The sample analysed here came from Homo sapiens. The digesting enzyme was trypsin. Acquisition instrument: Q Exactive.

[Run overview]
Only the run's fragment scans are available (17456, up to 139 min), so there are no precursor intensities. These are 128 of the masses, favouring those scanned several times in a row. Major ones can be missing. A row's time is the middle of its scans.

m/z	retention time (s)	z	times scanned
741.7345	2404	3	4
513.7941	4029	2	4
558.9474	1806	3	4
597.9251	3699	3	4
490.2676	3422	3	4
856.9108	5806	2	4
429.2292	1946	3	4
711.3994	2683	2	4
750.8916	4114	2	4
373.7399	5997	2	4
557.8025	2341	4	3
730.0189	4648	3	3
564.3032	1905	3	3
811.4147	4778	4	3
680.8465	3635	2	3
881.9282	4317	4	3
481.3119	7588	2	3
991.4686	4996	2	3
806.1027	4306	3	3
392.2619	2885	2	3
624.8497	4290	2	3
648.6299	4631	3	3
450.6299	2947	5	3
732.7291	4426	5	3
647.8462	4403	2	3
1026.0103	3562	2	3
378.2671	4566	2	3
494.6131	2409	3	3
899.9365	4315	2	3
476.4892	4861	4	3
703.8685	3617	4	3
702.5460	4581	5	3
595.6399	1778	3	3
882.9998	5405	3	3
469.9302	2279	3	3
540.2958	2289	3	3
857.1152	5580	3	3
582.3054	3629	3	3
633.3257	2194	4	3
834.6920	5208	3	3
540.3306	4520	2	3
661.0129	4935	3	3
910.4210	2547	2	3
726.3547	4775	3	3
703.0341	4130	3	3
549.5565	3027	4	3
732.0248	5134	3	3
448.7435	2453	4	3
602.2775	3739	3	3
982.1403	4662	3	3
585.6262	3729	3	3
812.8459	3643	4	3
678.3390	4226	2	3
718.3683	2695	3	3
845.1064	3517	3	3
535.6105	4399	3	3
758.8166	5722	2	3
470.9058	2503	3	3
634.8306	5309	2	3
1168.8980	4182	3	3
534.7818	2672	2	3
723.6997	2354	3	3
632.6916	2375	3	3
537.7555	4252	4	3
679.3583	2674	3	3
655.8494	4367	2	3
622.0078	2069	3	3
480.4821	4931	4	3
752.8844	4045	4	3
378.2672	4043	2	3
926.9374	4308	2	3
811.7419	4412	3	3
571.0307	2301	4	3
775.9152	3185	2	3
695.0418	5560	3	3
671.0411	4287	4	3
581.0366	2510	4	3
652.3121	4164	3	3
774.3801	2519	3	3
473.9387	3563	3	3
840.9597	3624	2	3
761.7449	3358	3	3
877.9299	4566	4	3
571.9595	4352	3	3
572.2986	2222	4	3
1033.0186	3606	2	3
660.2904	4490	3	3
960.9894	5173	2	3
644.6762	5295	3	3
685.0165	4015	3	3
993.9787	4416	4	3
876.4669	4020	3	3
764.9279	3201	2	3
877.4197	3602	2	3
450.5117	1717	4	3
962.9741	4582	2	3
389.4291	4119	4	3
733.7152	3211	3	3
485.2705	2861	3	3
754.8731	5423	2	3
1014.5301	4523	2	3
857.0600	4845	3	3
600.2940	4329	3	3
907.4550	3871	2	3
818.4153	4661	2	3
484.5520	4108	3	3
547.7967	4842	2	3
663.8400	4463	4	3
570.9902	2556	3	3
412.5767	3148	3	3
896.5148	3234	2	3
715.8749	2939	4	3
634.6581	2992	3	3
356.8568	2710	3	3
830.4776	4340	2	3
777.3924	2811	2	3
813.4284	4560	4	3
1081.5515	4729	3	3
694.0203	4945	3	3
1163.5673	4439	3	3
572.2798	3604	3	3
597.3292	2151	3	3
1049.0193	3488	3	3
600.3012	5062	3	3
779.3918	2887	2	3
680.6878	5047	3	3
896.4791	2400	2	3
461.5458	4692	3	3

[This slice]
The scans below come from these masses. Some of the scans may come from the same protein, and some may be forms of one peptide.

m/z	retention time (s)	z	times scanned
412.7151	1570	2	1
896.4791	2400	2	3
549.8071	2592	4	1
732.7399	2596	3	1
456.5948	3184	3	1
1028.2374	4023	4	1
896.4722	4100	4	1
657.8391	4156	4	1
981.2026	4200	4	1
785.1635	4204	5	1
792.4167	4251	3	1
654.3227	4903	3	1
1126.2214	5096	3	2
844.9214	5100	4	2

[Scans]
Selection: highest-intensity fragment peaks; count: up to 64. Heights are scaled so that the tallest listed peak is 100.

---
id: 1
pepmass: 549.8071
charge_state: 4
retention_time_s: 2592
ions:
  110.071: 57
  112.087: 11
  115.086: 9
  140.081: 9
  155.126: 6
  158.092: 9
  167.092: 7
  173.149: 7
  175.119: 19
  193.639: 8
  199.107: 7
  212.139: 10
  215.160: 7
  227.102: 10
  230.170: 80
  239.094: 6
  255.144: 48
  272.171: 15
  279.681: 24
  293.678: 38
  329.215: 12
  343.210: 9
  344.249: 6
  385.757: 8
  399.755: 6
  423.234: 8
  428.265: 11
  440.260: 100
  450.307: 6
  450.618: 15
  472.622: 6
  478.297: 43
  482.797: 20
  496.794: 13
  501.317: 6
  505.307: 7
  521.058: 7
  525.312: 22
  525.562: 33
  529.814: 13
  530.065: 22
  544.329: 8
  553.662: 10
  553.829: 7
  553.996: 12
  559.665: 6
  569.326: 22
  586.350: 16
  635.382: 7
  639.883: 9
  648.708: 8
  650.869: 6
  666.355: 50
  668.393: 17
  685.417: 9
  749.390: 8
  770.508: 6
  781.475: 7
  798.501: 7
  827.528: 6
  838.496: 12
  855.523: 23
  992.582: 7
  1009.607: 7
Ion assignments:
ion	m/z
y(1) +R	175.119
y(2) +P	272.171
y(3) +A	343.210
y(4) +P	440.260
y(6) +PE	666.355
b(1)++ +[+229.1629]-R	193.639
b(3) +AE	586.350
b(3)++	293.678
b(4) +V	685.417
b(5) +L	798.501
b(5)++	399.755
b(6) +G	855.523
b(6)++	428.265
b(7) +H	992.582
b(7)++	496.794
b(8)+++ +K[+229.1629]	450.618
y(1)-NH3	158.092
y(2)-NH3	255.144
y(4)-NH3	423.234
y(7)-H3PO4	749.390
y(8)-H3PO4++	553.829
y(10)-H3PO4++	650.869
b(3)-NH3	569.326
b(4)-NH3	668.393
b(5)-NH3	781.475
b(6)-NH3	838.496
a(5)	770.508
a(6)	827.528
p-H3PO4++++	525.312
internal-PE-CO	199.107
internal-PE	227.102
Imm-H	110.071
Imm-R-NH3	112.087
tag ion	230.170
p-H3PO4++++ isotope	525.562
Call: [+229.1629]-RAEVLGHK[+229.1629]T[+79.9663]PEPAPR, firm, 99%
Protein: Septin-9 (SEPTIN9, Q9UHD8)

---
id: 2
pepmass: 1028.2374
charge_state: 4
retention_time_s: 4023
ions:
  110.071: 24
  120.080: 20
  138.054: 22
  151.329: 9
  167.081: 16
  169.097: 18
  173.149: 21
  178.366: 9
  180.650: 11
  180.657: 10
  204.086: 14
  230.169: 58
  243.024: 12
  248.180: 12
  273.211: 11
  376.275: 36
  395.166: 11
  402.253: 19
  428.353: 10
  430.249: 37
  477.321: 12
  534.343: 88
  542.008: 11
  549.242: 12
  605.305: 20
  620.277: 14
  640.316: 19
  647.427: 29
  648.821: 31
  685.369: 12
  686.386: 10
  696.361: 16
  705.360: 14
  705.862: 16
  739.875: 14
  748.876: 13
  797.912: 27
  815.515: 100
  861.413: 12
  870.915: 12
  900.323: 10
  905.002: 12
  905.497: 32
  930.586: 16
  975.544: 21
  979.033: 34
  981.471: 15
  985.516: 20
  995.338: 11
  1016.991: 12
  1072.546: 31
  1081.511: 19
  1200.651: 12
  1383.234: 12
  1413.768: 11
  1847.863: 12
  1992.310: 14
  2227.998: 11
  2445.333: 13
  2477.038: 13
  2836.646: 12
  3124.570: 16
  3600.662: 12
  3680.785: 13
Ion assignments:
ion	m/z
y(1) +K[+229.1629]	376.275
y(2) +T	477.321
y(3) +G	534.343
y(4) +L	647.427
y(6) +PA	815.515
y(7) +C[+57.0215]	975.544
y(10) +PGA	1200.651
b(2) +[+229.1629]-AE	430.249
b(5) +PSA	685.369
b(8) +ATQ	985.516
b(9) +S	1072.546
b(10)++ +H	605.305
b(11)++ +S	648.821
b(12)++ +I	705.360
b(13)++ +S	748.876
b(18)++	981.471
b(19)++ +A	1016.991
b(20)++ +E	1081.511
y(16)-H3PO4++	797.912
b(12)-H2O++	696.361
b(13)-H2O++	739.875
b(16)-NH3++	870.915
a(1)	273.211
a(2)	402.253
internal-AP	169.097
Imm-H	110.071
Imm-F	120.080
tag ion	230.169
b(12)++ isotope	705.862
Call: [+229.1629]-AEPSAATQSHSISSSSFGAEPSAPGGGGS[+79.9663]PGAC[+57.0215]PALGTK[+229.1629] at M+1, good, 95%
Protein: Reticulon-3 (RTN3, O95197)

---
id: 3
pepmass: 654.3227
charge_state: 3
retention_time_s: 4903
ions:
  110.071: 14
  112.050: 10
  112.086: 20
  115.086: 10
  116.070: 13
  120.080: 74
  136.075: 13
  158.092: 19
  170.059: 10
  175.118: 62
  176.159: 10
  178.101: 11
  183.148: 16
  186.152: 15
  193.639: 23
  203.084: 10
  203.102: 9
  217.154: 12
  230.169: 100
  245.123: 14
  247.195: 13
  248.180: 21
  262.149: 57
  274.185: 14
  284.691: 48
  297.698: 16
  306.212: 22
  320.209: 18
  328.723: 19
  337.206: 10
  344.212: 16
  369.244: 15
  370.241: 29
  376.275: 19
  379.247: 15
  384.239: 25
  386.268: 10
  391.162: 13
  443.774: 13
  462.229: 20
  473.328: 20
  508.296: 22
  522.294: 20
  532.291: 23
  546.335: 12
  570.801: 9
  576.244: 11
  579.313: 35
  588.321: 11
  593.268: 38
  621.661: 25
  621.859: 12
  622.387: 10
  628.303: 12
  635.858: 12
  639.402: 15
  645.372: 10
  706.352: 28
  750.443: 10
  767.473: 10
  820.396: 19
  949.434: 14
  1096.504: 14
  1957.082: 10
Ion assignments:
ion	m/z
y(1) +R	175.118
y(2) +S	262.149
y(4) +AE	462.229
y(5) +M	593.268
y(6) +L	706.352
y(7) +N	820.396
y(8) +E	949.434
y(9) +F	1096.504
b(1) +[+229.1629]-R	386.268
b(1)++	193.639
b(8)++	628.303
y(1)-NH3	158.092
y(2)-NH3	245.123
y(5)-NH3	576.244
b(3)-H3PO4++	284.691
b(4)-H3PO4++	320.209
b(5)-H3PO4	767.473
b(5)-H3PO4++	384.239
b(7)-H3PO4++	522.294
b(8)-H3PO4++	579.313
b(9)-H3PO4++	635.858
p-H3PO4+++	621.661
internal-MA	203.084
internal-FEN	391.162
Imm-R-NH3	112.086
Imm-F	120.080
tag ion	230.169
Call: [+229.1629]-RLS[+79.9663]AQFENLMAESR, firm, 99%
Protein: Syncoilin (SYNC, Q9H7C4)

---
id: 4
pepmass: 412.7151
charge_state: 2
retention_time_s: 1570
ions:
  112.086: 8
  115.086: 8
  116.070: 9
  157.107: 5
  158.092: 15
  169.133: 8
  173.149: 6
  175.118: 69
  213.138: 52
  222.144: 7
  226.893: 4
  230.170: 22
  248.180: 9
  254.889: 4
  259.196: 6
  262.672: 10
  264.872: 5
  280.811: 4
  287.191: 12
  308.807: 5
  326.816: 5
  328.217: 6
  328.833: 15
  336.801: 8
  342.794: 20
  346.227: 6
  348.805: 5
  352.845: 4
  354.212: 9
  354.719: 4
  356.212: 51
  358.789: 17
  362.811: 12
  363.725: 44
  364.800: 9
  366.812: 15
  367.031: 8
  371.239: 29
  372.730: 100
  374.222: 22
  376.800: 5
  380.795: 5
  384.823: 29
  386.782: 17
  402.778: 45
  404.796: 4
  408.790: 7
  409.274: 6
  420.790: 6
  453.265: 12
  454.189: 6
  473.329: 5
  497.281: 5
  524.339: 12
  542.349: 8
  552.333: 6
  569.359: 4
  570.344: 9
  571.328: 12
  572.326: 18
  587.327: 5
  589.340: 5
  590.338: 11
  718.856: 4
Ion assignments: nothing assigned
Call: unidentified

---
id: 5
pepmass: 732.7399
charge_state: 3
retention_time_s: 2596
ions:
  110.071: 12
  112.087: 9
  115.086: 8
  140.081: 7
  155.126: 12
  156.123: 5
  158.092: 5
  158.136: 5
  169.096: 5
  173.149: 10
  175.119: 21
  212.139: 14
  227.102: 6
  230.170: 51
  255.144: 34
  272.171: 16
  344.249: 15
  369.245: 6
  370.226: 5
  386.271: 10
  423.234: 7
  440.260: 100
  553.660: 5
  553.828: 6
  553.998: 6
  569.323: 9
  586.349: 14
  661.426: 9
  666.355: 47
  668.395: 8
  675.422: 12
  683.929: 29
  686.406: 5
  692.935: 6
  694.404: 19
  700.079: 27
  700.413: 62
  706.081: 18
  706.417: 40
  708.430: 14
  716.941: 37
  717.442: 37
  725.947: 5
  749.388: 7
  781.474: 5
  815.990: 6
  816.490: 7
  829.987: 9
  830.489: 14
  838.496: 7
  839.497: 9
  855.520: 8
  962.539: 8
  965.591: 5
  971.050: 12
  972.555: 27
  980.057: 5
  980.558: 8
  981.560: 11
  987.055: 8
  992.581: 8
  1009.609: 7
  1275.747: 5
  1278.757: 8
The same neutral mass as scan 1, in a different charge state and at about the same time. Shared peaks include that scan's b(3), b(6), b(7), y(1), y(2), y(4) and y(6).
Ion assignments:
ion	m/z
y(1) +R	175.119
y(2) +P	272.171
y(4) +PA	440.260
y(6) +PE	666.355
b(1) +[+229.1629]-R	386.271
b(3) +AE	586.349
b(6) +VLG	855.520
b(7) +H	992.581
b(8)++ +K[+229.1629]	675.422
y(1)-NH3	158.092
y(2)-NH3	255.144
y(4)-NH3	423.234
y(7)-H3PO4	749.388
y(8)-H3PO4++	553.828
b(3)-NH3	569.323
b(4)-NH3	668.395
b(5)-NH3	781.474
b(6)-NH3	838.496
b(9)-H3PO4++	716.941
b(11)-H3PO4++	829.987
p-H3PO4+++	700.079
internal-PA	169.096
internal-PE	227.102
Imm-H	110.071
Imm-R-NH3	112.087
tag ion	230.170
p-H3PO4+++ isotope	700.413
b(9)-H3PO4++ isotope	717.442
b(11)-H3PO4++ isotope	830.489
Call: [+229.1629]-RAEVLGHK[+229.1629]T[+79.9663]PEPAPR, firm, 99%
Protein: Septin-9 (SEPTIN9, Q9UHD8)

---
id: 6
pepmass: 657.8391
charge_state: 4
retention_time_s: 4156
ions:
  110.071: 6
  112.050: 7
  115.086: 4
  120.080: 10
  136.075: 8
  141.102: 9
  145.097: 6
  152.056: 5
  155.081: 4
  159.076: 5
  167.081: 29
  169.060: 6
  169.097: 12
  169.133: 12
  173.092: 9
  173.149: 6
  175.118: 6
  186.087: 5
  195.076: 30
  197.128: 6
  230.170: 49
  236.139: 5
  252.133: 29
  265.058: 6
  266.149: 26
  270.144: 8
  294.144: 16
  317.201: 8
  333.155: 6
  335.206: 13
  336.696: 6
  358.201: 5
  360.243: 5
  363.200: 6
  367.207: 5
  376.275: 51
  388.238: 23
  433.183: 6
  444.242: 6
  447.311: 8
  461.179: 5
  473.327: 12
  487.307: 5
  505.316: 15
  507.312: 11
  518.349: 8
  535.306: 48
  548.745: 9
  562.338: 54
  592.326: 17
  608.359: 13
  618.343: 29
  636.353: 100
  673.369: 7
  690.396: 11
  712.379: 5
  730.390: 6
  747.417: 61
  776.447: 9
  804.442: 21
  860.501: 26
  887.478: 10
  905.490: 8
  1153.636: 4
Ion assignments:
ion	m/z
y(1) +K[+229.1629]	376.275
y(2) +E	505.316
y(3) +G	562.338
y(4) +Q	690.396
y(5) +G	747.417
y(6) +L	860.501
b(1) +[+229.1629]-S	317.201
b(2) +A	388.238
b(3) +F	535.306
b(4) +T	636.353
b(6) +PA	804.442
b(7) +T	905.490
y(2)-H2O	487.307
y(4)-NH3	673.369
y(4)-H2O++	336.696
y(5)-NH3	730.390
b(4)-H2O	618.343
b(7)-H2O	887.478
a(2)	360.243
a(3)	507.312
a(4)	608.359
a(6)	776.447
internal-PA-CO	141.102
internal-AT-CO	145.097
internal-AT-H2O	155.081
internal-TG	159.076
internal-PA	169.097
internal-PV-CO	169.133
internal-AT	173.092
internal-GQ	186.087
internal-PV	197.128
internal-TPA-H2O	252.133
internal-S[+79.9663]P	265.058
internal-TPA	270.144
Imm-F	120.080
tag ion	230.170
Call: [+229.1629]-SAFTPATATGSS[+79.9663]PSPVLGQGEK[+229.1629], tentative, 40%; alternatively [+229.1629]-SAFTPATATGSSPS[+79.9663]PVLGQGEK[+229.1629], speculative, 35%; alternatively [+229.1629]-SAFTPATAT[+79.9663]GSSPSPVLGQGEK[+229.1629], speculative, 10%; alternatively [+229.1629]-SAFTPATATGS[+79.9663]SPSPVLGQGEK[+229.1629], speculative, 10%
Protein: Intersectin-1 (ITSN1, Q15811)

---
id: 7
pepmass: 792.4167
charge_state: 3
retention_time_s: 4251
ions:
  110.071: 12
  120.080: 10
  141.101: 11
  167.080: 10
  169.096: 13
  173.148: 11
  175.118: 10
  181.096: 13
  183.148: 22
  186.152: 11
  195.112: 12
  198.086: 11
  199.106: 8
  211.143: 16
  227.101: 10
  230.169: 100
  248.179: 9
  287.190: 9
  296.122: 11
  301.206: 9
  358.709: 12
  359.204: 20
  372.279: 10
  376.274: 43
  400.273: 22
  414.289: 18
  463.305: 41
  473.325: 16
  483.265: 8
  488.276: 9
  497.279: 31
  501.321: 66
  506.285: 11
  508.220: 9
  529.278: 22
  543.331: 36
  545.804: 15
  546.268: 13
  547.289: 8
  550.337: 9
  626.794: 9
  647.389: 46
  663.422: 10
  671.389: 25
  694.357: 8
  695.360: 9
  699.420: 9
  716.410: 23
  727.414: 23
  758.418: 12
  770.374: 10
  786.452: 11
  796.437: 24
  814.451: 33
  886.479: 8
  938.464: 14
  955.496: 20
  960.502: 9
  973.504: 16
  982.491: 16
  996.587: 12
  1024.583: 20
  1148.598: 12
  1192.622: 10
Ion assignments:
ion	m/z
y(1) +K[+229.1629]	376.274
y(2) +S	463.305
y(3) +S	550.337
y(4) +P	647.389
y(9)++	626.794
b(1) +[+229.1629]-G	287.190
b(2) +L	400.273
b(3) +T	501.321
b(5) +PE	727.414
b(6) +S	814.451
b(8) +PI	1024.583
y(5)-H3PO4	716.410
y(5)-H3PO4++	358.709
y(7)-H3PO4	960.502
y(8)-H3PO4++	529.278
b(6)-H2O	796.437
a(2)	372.279
a(3)	473.325
a(5)	699.420
a(6)	786.452
a(8)	996.587
tag ion	230.169
Call: [+229.1629]-GLTPESPIVPPPM[+15.9949]S[+79.9663]PSSK[+229.1629], firm, 99%
Protein: Isoform 2B of Cytoplasmic dynein 1 intermediate chain 2 (DYNC1I2, Q13409-2)

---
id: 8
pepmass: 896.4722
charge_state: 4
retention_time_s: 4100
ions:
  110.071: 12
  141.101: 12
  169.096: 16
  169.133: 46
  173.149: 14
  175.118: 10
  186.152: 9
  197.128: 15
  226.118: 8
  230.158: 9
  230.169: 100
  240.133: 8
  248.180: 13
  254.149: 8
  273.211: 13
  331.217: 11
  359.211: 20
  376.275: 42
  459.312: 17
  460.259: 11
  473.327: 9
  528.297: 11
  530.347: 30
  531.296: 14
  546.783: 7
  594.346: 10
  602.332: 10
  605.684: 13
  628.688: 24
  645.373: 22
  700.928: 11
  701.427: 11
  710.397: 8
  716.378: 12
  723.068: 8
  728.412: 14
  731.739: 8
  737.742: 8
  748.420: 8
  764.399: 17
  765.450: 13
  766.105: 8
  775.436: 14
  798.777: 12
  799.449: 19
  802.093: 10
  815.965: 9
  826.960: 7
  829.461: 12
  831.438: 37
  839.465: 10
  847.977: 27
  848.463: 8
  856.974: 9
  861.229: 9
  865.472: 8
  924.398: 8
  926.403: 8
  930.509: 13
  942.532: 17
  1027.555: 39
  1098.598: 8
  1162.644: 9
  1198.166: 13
Ion assignments:
ion	m/z
y(1) +K[+229.1629]	376.275
y(3) +AM[+15.9949]	594.346
b(1) +[+229.1629]-E	359.211
b(2) +T	460.259
b(3) +A	531.296
b(4) +A	602.332
b(6) +GG	716.378
b(7) +L	829.461
b(8) +T	930.509
b(10)++ +LK[+229.1629]	700.928
b(11)++ +E	765.450
b(13)+++ +ER	605.684
b(19)+++	831.438
y(2)-CH4SO	459.312
y(3)-CH4SO	530.347
y(4)-CH4SO	645.373
y(8)-CH4SO	1027.555
y(9)-CH4SO	1098.598
b(14)-H3PO4++	942.532
a(1)	331.217
internal-PVG	254.149
tag ion	230.169
b(10)++ isotope	701.427
Call: [+229.1629]-ETAAGGLTLK[+229.1629]EERS[+79.9663]PQTLAPVGEDAM[+15.9949]K[+229.1629], good, 95%
Protein: Symplekin (SYMPK, Q92797)

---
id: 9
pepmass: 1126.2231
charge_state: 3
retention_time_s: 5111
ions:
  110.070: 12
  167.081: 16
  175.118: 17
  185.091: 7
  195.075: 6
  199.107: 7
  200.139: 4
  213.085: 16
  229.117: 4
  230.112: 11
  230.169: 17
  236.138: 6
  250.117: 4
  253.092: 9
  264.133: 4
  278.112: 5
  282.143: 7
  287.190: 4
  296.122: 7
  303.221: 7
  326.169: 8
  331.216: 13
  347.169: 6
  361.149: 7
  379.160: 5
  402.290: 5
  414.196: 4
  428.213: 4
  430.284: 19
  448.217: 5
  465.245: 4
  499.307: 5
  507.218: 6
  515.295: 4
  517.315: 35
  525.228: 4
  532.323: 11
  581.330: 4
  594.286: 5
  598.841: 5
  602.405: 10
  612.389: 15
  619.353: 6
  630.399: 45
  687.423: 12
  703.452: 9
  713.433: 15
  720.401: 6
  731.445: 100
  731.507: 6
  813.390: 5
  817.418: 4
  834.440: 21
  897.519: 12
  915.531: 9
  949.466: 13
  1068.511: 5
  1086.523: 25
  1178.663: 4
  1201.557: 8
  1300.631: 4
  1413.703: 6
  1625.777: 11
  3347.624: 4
Ion assignments:
ion	m/z
y(1) +R	175.118
y(4) +PLF	532.323
y(5) +S	619.353
y(6) +T	720.401
y(7) +N	834.440
y(8) +D	949.466
y(9) +H	1086.523
y(10) +D	1201.557
y(11) +V	1300.631
y(12) +L	1413.703
y(14) +PD	1625.777
y(14)++	813.390
b(1) +[+229.1629]-T	331.216
b(2) +V	430.284
b(3) +S	517.315
b(4) +L	630.399
b(5) +T	731.445
b(7) +PS	915.531
y(4)-NH3	515.295
y(7)-NH3	817.418
y(9)-H2O	1068.511
b(3)-H2O	499.307
b(4)-H2O	612.389
b(5)-H2O	713.433
b(7)-H2O	897.519
a(1)	303.221
a(2)	402.290
a(4)	602.405
a(5)	703.452
internal-PS-H2O	167.081
internal-PS	185.091
internal-TP	199.107
internal-PD	213.085
internal-VE	229.117
internal-TQ	230.112
internal-DH	253.092
internal-PSP-H2O	264.133
internal-PSP	282.143
internal-PDL	326.169
internal-LVDH	465.245
Imm-H	110.070
tag ion	230.169
Call: [+229.1629]-TVSLTPSPT[+79.9663]TQVETPDLVDHDNTSPLFR, speculative, 35%; alternatively [+229.1629]-TVSLTPSPTT[+79.9663]QVETPDLVDHDNTSPLFR, speculative, 30%; alternatively [+229.1629]-TVSLTPSPTTQVET[+79.9663]PDLVDHDNTSPLFR, speculative, 25%; alternatively [+229.1629]-TVSLTPS[+79.9663]PTTQVETPDLVDHDNTSPLFR, speculative, 10%
Protein: Tyrosine-protein phosphatase non-receptor type 12 (PTPN12, Q05209)

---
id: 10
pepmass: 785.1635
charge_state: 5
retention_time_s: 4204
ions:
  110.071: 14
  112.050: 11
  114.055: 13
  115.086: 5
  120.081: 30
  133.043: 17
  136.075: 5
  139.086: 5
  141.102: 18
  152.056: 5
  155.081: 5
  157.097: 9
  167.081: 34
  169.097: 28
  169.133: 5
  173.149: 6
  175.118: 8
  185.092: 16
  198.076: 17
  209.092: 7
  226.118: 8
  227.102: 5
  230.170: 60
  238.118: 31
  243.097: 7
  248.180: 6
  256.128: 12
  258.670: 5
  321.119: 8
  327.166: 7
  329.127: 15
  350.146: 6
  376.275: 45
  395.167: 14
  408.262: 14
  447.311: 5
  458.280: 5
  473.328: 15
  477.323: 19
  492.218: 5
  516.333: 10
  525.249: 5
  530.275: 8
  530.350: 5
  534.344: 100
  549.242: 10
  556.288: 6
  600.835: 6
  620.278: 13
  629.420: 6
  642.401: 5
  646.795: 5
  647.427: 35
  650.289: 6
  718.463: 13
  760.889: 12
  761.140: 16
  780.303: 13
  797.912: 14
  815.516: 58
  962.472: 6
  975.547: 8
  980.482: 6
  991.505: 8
Ion assignments:
ion	m/z
y(1) +K[+229.1629]	376.275
y(2) +T	477.323
y(3) +G	534.344
y(4) +L	647.427
y(5) +A	718.463
y(6) +P	815.516
y(6)++	408.262
y(7) +C[+57.0215]	975.547
y(10)++ +PGA	600.835
b(1) +[+42.0106]-A	114.055
b(2) +E	243.097
y(3)-H2O	516.333
y(3)-H2O++	258.670
y(4)-H2O	629.420
y(16)-H3PO4++	797.912
b(13)-NH3++	646.795
internal-AP-CO	141.102
internal-PG	155.081
internal-PS-CO	157.097
internal-PS-H2O	167.081
internal-AP	169.097
internal-PS	185.092
internal-EP-H2O	209.092
internal-APG	226.118
internal-EP	227.102
internal-PSA-H2O	238.118
internal-PSA	256.128
internal-PSAA	327.166
internal-AC[+57.0215]P	329.127
Imm-H	110.071
Imm-F	120.081
Imm-C(cam)	133.043
tag ion	230.170
Call: [+42.0106]-AEPSAATQSHSISSSSFGAEPSAPGGGGS[+79.9663]PGAC[+57.0215]PALGTK[+229.1629], tentative, 55%; alternatively [+42.0106]-AEPSAAT[+79.9663]QSHSISSSSFGAEPSAPGGGGSPGAC[+57.0215]PALGTK[+229.1629], speculative, 5%; alternatively [+42.0106]-AEPSAATQSHS[+79.9663]ISSSSFGAEPSAPGGGGSPGAC[+57.0215]PALGTK[+229.1629], speculative, 5%
Protein: Reticulon-3 (RTN3, O95197), if the peptide is right

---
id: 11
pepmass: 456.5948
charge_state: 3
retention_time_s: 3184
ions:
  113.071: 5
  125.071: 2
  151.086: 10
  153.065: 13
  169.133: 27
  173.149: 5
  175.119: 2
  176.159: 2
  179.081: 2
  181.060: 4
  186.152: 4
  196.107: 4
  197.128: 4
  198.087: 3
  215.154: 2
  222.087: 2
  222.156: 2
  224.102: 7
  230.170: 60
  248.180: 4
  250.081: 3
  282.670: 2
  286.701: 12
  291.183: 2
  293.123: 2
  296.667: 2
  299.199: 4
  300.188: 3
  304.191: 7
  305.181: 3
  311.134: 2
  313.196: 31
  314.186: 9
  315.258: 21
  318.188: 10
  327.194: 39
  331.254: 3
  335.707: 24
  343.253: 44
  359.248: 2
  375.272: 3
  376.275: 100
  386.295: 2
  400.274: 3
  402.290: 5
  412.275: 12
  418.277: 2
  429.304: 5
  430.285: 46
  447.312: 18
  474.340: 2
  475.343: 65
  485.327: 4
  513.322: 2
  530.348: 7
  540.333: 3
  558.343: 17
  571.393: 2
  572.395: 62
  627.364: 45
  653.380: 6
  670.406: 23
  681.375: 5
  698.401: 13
Ion assignments:
ion	m/z
y(1) +K[+229.1629]	376.275
y(2) +V	475.343
y(3) +P	572.395
y(3)++	286.701
b(1) +[+229.1629]-I	343.253
b(2) +S	430.285
b(3) +Q	558.343
y(1)-NH3	359.248
b(2)-H2O	412.275
b(3)-H2O	540.333
b(4)-H3PO4	627.364
b(5)-H3PO4	698.401
a(1)	315.258
a(2)	402.290
a(3)	530.348
internal-PV-CO	169.133
internal-PV	197.128
tag ion	230.170
Call: [+229.1629]-ISQS[+79.9663]APVK[+229.1629], firm, 99%
Protein: Transcriptional coactivator YAP1 (YAP1, P46937)

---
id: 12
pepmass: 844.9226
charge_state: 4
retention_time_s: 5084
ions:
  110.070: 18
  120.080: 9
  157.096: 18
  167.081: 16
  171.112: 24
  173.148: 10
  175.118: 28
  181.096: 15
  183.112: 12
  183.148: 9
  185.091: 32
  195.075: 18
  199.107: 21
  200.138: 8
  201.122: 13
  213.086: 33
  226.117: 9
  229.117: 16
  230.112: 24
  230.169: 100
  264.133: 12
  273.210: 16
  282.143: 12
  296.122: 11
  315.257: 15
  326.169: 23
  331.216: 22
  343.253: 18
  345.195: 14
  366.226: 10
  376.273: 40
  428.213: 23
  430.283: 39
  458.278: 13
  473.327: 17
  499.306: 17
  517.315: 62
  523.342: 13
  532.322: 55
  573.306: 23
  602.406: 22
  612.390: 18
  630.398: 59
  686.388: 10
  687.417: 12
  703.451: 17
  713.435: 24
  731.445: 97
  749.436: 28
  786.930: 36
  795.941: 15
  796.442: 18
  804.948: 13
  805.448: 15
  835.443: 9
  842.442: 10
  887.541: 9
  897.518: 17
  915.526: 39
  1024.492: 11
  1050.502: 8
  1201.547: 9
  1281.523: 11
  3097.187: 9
Ion assignments:
ion	m/z
y(1) +R	175.118
y(4) +PLF	532.322
y(10)	1201.547
b(1) +[+229.1629]-T	331.216
b(2) +V	430.283
b(3) +S	517.315
b(4) +L	630.398
b(5) +T	731.445
b(7) +PS	915.526
b(3)-H2O	499.306
b(4)-H2O	612.390
b(5)-H2O	713.435
b(7)-H2O	897.518
a(4)	602.406
a(5)	703.451
internal-PSP-H2O	264.133
internal-PSP	282.143
internal-PDL	326.169
internal-PTTQ	428.213
Imm-H	110.070
Imm-F	120.080
tag ion	230.169
Call: [+229.1629]-TVSLTPSPTTQVET[+79.9663]PDLVDHDNTSPLFR, tentative, 50%; alternatively [+229.1629]-TVSLTPSPTT[+79.9663]QVETPDLVDHDNTSPLFR, speculative, 15%; alternatively [+229.1629]-TVSLTPSPT[+79.9663]TQVETPDLVDHDNTSPLFR, speculative, 10%; alternatively [+229.1629]-TVSLTPSPTTQVETPDLVDHDNTS[+79.9663]PLFR, speculative, 10%
Protein: Tyrosine-protein phosphatase non-receptor type 12 (PTPN12, Q05209)

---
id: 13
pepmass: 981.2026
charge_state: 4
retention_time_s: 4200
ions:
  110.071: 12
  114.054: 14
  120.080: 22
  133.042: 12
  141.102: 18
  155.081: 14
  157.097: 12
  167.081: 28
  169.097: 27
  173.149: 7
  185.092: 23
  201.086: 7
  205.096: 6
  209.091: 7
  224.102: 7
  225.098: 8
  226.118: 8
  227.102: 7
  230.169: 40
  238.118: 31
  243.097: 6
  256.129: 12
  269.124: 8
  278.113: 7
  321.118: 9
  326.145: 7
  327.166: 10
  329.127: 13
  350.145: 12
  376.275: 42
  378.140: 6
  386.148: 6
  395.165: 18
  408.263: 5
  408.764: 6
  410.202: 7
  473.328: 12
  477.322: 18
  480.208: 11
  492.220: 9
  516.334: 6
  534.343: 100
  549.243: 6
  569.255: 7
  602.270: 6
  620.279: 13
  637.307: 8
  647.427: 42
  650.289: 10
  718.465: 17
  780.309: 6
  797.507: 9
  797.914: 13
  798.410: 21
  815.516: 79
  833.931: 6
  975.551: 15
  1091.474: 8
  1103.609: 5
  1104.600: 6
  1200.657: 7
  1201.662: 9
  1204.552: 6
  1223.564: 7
Ion assignments:
ion	m/z
y(1) +K[+229.1629]	376.275
y(2) +T	477.322
y(3) +G	534.343
y(4) +L	647.427
y(5) +A	718.465
y(6) +P	815.516
y(6)++	408.263
y(7) +C[+57.0215]	975.551
y(9) +GA	1103.609
y(10) +P	1200.657
b(1) +[+42.0106]-A	114.054
b(2) +E	243.097
b(6)	569.255
y(3)-H2O	516.334
y(6)-H2O	797.507
y(16)-H3PO4++	797.914
b(5)-H2O	480.208
b(11)-H2O	1091.474
b(12)-H2O	1204.552
internal-AP-CO	141.102
internal-PG	155.081
internal-PS-CO	157.097
internal-PS-H2O	167.081
internal-AP	169.097
internal-PS	185.092
internal-AE	201.086
internal-FG	205.096
internal-EP-H2O	209.091
internal-SH	225.098
internal-APG	226.118
internal-EP	227.102
internal-PSA-H2O	238.118
internal-PSA	256.129
internal-PGGG	269.124
internal-PGGGG	326.145
internal-PSAA	327.166
internal-AC[+57.0215]P	329.127
internal-PGAC[+57.0215]	386.148
internal-PSAPG	410.202
Imm-H	110.071
Imm-F	120.080
Imm-C(cam)	133.042
tag ion	230.169
y(16)-H3PO4++ isotope	798.410
y(10) isotope	1201.662
Call: [+42.0106]-AEPSAATQSHSISSSSFGAEPSAPGGGGS[+79.9663]PGAC[+57.0215]PALGTK[+229.1629], tentative, 45%; alternatively [+42.0106]-AEPSAATQS[+79.9663]HSISSSSFGAEPSAPGGGGSPGAC[+57.0215]PALGTK[+229.1629], speculative, 10%; alternatively [+42.0106]-AEPSAATQSHS[+79.9663]ISSSSFGAEPSAPGGGGSPGAC[+57.0215]PALGTK[+229.1629], speculative, 10%; alternatively [+42.0106]-AEPSAAT[+79.9663]QSHSISSSSFGAEPSAPGGGGSPGAC[+57.0215]PALGTK[+229.1629], speculative, 10%
Protein: Reticulon-3 (RTN3, O95197), if the peptide is right

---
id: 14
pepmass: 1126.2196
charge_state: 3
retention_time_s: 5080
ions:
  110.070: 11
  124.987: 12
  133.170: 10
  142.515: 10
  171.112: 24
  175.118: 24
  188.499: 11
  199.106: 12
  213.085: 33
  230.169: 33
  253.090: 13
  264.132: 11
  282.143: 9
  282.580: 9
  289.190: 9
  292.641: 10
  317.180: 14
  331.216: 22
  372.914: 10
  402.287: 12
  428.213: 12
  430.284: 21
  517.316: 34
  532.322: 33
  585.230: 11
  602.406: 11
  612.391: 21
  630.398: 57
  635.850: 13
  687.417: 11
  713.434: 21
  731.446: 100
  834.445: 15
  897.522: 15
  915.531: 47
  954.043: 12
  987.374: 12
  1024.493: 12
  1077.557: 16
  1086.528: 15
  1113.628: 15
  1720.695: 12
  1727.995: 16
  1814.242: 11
Ion assignments:
ion	m/z
y(1) +R	175.118
y(4) +PLF	532.322
y(7) +NTS	834.445
y(9) +HD	1086.528
b(1) +[+229.1629]-T	331.216
b(2) +V	430.284
b(3) +S	517.316
b(4) +L	630.398
b(5) +T	731.446
b(7) +PS	915.531
b(9) +PT	1113.628
b(4)-H2O	612.391
b(5)-H2O	713.434
b(7)-H2O	897.522
a(2)	402.287
a(4)	602.406
internal-TP-CO	171.112
internal-TP	199.106
internal-PD	213.085
internal-DH	253.090
internal-PSP-H2O	264.132
internal-PSP	282.143
internal-PTTQ	428.213
Imm-H	110.070
tag ion	230.169
Call: [+229.1629]-TVSLTPSPTTQVET[+79.9663]PDLVDHDNTSPLFR, fair, 70%; alternatively [+229.1629]-TVSLTPSPTT[+79.9663]QVETPDLVDHDNTSPLFR, speculative, 15%
Protein: Tyrosine-protein phosphatase non-receptor type 12 (PTPN12, Q05209)

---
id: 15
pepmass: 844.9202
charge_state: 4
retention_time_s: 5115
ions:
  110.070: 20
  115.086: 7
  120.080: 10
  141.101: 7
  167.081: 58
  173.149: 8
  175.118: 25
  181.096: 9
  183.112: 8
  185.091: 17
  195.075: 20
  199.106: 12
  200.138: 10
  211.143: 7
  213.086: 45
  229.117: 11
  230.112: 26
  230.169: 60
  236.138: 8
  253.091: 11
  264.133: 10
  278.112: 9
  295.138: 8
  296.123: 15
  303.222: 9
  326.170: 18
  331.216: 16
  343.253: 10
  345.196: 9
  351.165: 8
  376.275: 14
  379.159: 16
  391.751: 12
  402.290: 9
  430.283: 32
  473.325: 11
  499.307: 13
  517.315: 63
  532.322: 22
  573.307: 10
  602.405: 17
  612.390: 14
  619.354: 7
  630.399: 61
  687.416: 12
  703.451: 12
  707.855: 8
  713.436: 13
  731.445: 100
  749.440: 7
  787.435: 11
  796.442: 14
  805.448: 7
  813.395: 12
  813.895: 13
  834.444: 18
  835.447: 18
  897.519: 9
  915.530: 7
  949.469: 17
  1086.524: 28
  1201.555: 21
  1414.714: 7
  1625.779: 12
Ion assignments:
ion	m/z
y(1) +R	175.118
y(4) +PLF	532.322
y(5) +S	619.354
y(7) +NT	834.444
y(8) +D	949.469
y(9) +H	1086.524
y(10) +D	1201.555
y(14)	1625.779
y(14)++	813.395
b(1) +[+229.1629]-T	331.216
b(2) +V	430.283
b(3) +S	517.315
b(4) +L	630.399
b(5) +T	731.445
b(7) +PS	915.530
b(3)-H2O	499.307
b(4)-H2O	612.390
b(5)-H2O	713.436
b(7)-H2O	897.519
a(1)	303.222
a(2)	402.290
a(4)	602.405
a(5)	703.451
internal-PS-H2O	167.081
internal-TP-H2O	181.096
internal-PS	185.091
internal-TP	199.106
internal-PL	211.143
internal-PD	213.086
internal-VE	229.117
internal-TQ	230.112
internal-DH	253.091
internal-PDL	326.170
Imm-H	110.070
Imm-F	120.080
tag ion	230.169
y(14)++ isotope	813.895
y(7) isotope	835.447
Call: [+229.1629]-TVSLTPSPTTQVET[+79.9663]PDLVDHDNTSPLFR, tentative, 55%; alternatively [+229.1629]-TVSLTPSPT[+79.9663]TQVETPDLVDHDNTSPLFR, speculative, 15%; alternatively [+229.1629]-TVSLTPSPTT[+79.9663]QVETPDLVDHDNTSPLFR, speculative, 15%; alternatively [+229.1629]-TVSLTPS[+79.9663]PTTQVETPDLVDHDNTSPLFR, speculative, 5%
Protein: Tyrosine-protein phosphatase non-receptor type 12 (PTPN12, Q05209)

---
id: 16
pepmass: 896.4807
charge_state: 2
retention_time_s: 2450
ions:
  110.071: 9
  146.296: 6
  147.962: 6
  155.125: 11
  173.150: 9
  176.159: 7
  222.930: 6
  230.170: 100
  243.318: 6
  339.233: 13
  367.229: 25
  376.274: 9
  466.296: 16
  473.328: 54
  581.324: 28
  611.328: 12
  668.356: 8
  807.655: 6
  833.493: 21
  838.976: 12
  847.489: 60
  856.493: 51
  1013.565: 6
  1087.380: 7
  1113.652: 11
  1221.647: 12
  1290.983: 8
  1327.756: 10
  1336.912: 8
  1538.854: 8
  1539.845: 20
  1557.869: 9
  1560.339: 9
Ion assignments:
ion	m/z
y(1) +K[+229.1629]	376.274
y(2) +P	473.328
b(1) +[+229.1629]-H	367.229
b(2) +V	466.296
b(3) +D	581.324
b(4) +S	668.356
y(8)-H3PO4	1113.652
y(10)-H3PO4	1327.756
b(9)-H3PO4	1221.647
b(9)-H3PO4++	611.328
a(1)	339.233
p-H3PO4++	847.489
Imm-H	110.071
tag ion	230.170
Call: [+229.1629]-HVDSLSQRS[+79.9663]PK[+229.1629], good, 90%; alternatively [+229.1629]-HVDSLS[+79.9663]QRSPK[+229.1629], speculative, 10%
Protein: Septin-9 (SEPTIN9, Q9UHD8)

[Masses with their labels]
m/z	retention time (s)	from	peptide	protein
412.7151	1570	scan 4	unlabelled	-
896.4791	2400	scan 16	[+229.1629]-HVDSLSQRS[+79.9663]PK[+229.1629] (site uncertain)	SEPTIN9
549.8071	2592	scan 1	[+229.1629]-RAEVLGHK[+229.1629]T[+79.9663]PEPAPR	SEPTIN9
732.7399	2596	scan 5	[+229.1629]-RAEVLGHK[+229.1629]T[+79.9663]PEPAPR	SEPTIN9
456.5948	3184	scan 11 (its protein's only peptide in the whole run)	[+229.1629]-ISQS[+79.9663]APVK[+229.1629]	YAP1 (rests on one peptide)
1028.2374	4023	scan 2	[+229.1629]-AEPSAATQSHSISSSSFGAEPSAPGGGGS[+79.9663]PGAC[+57.0215]PALGTK[+229.1629] at M+1	RTN3
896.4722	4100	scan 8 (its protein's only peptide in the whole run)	[+229.1629]-ETAAGGLTLK[+229.1629]EERS[+79.9663]PQTLAPVGEDAM[+15.9949]K[+229.1629]	SYMPK (rests on one peptide)
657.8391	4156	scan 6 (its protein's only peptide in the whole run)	[+229.1629]-SAFTPATATGSS[+79.9663]PSPVLGQGEK[+229.1629] (site uncertain)	ITSN1 (rests on one peptide)
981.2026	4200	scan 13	[+42.0106]-AEPSAATQSHSISSSSFGAEPSAPGGGGS[+79.9663]PGAC[+57.0215]PALGTK[+229.1629] (only a guess)	RTN3, if the peptide is right
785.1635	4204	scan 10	[+42.0106]-AEPSAATQSHSISSSSFGAEPSAPGGGGS[+79.9663]PGAC[+57.0215]PALGTK[+229.1629] (uncertain)	RTN3, if the peptide is right
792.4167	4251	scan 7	[+229.1629]-GLTPESPIVPPPM[+15.9949]S[+79.9663]PSSK[+229.1629]	DYNC1I2
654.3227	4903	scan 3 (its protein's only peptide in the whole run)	[+229.1629]-RLS[+79.9663]AQFENLMAESR	SYNC (rests on one peptide)
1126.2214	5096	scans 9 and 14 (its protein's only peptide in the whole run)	[+229.1629]-TVSLTPSPTTQVET[+79.9663]PDLVDHDNTSPLFR (site uncertain)	PTPN12 (rests on one peptide)
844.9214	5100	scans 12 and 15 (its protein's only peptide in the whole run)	[+229.1629]-TVSLTPSPTTQVET[+79.9663]PDLVDHDNTSPLFR (site uncertain)	PTPN12 (rests on one peptide)

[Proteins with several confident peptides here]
- Scans 1, 5 and 16: 2 peptides of Septin-9 (SEPTIN9, Q9UHD8). These scans cover residues 77-87 and 134-148 of its 586 residues.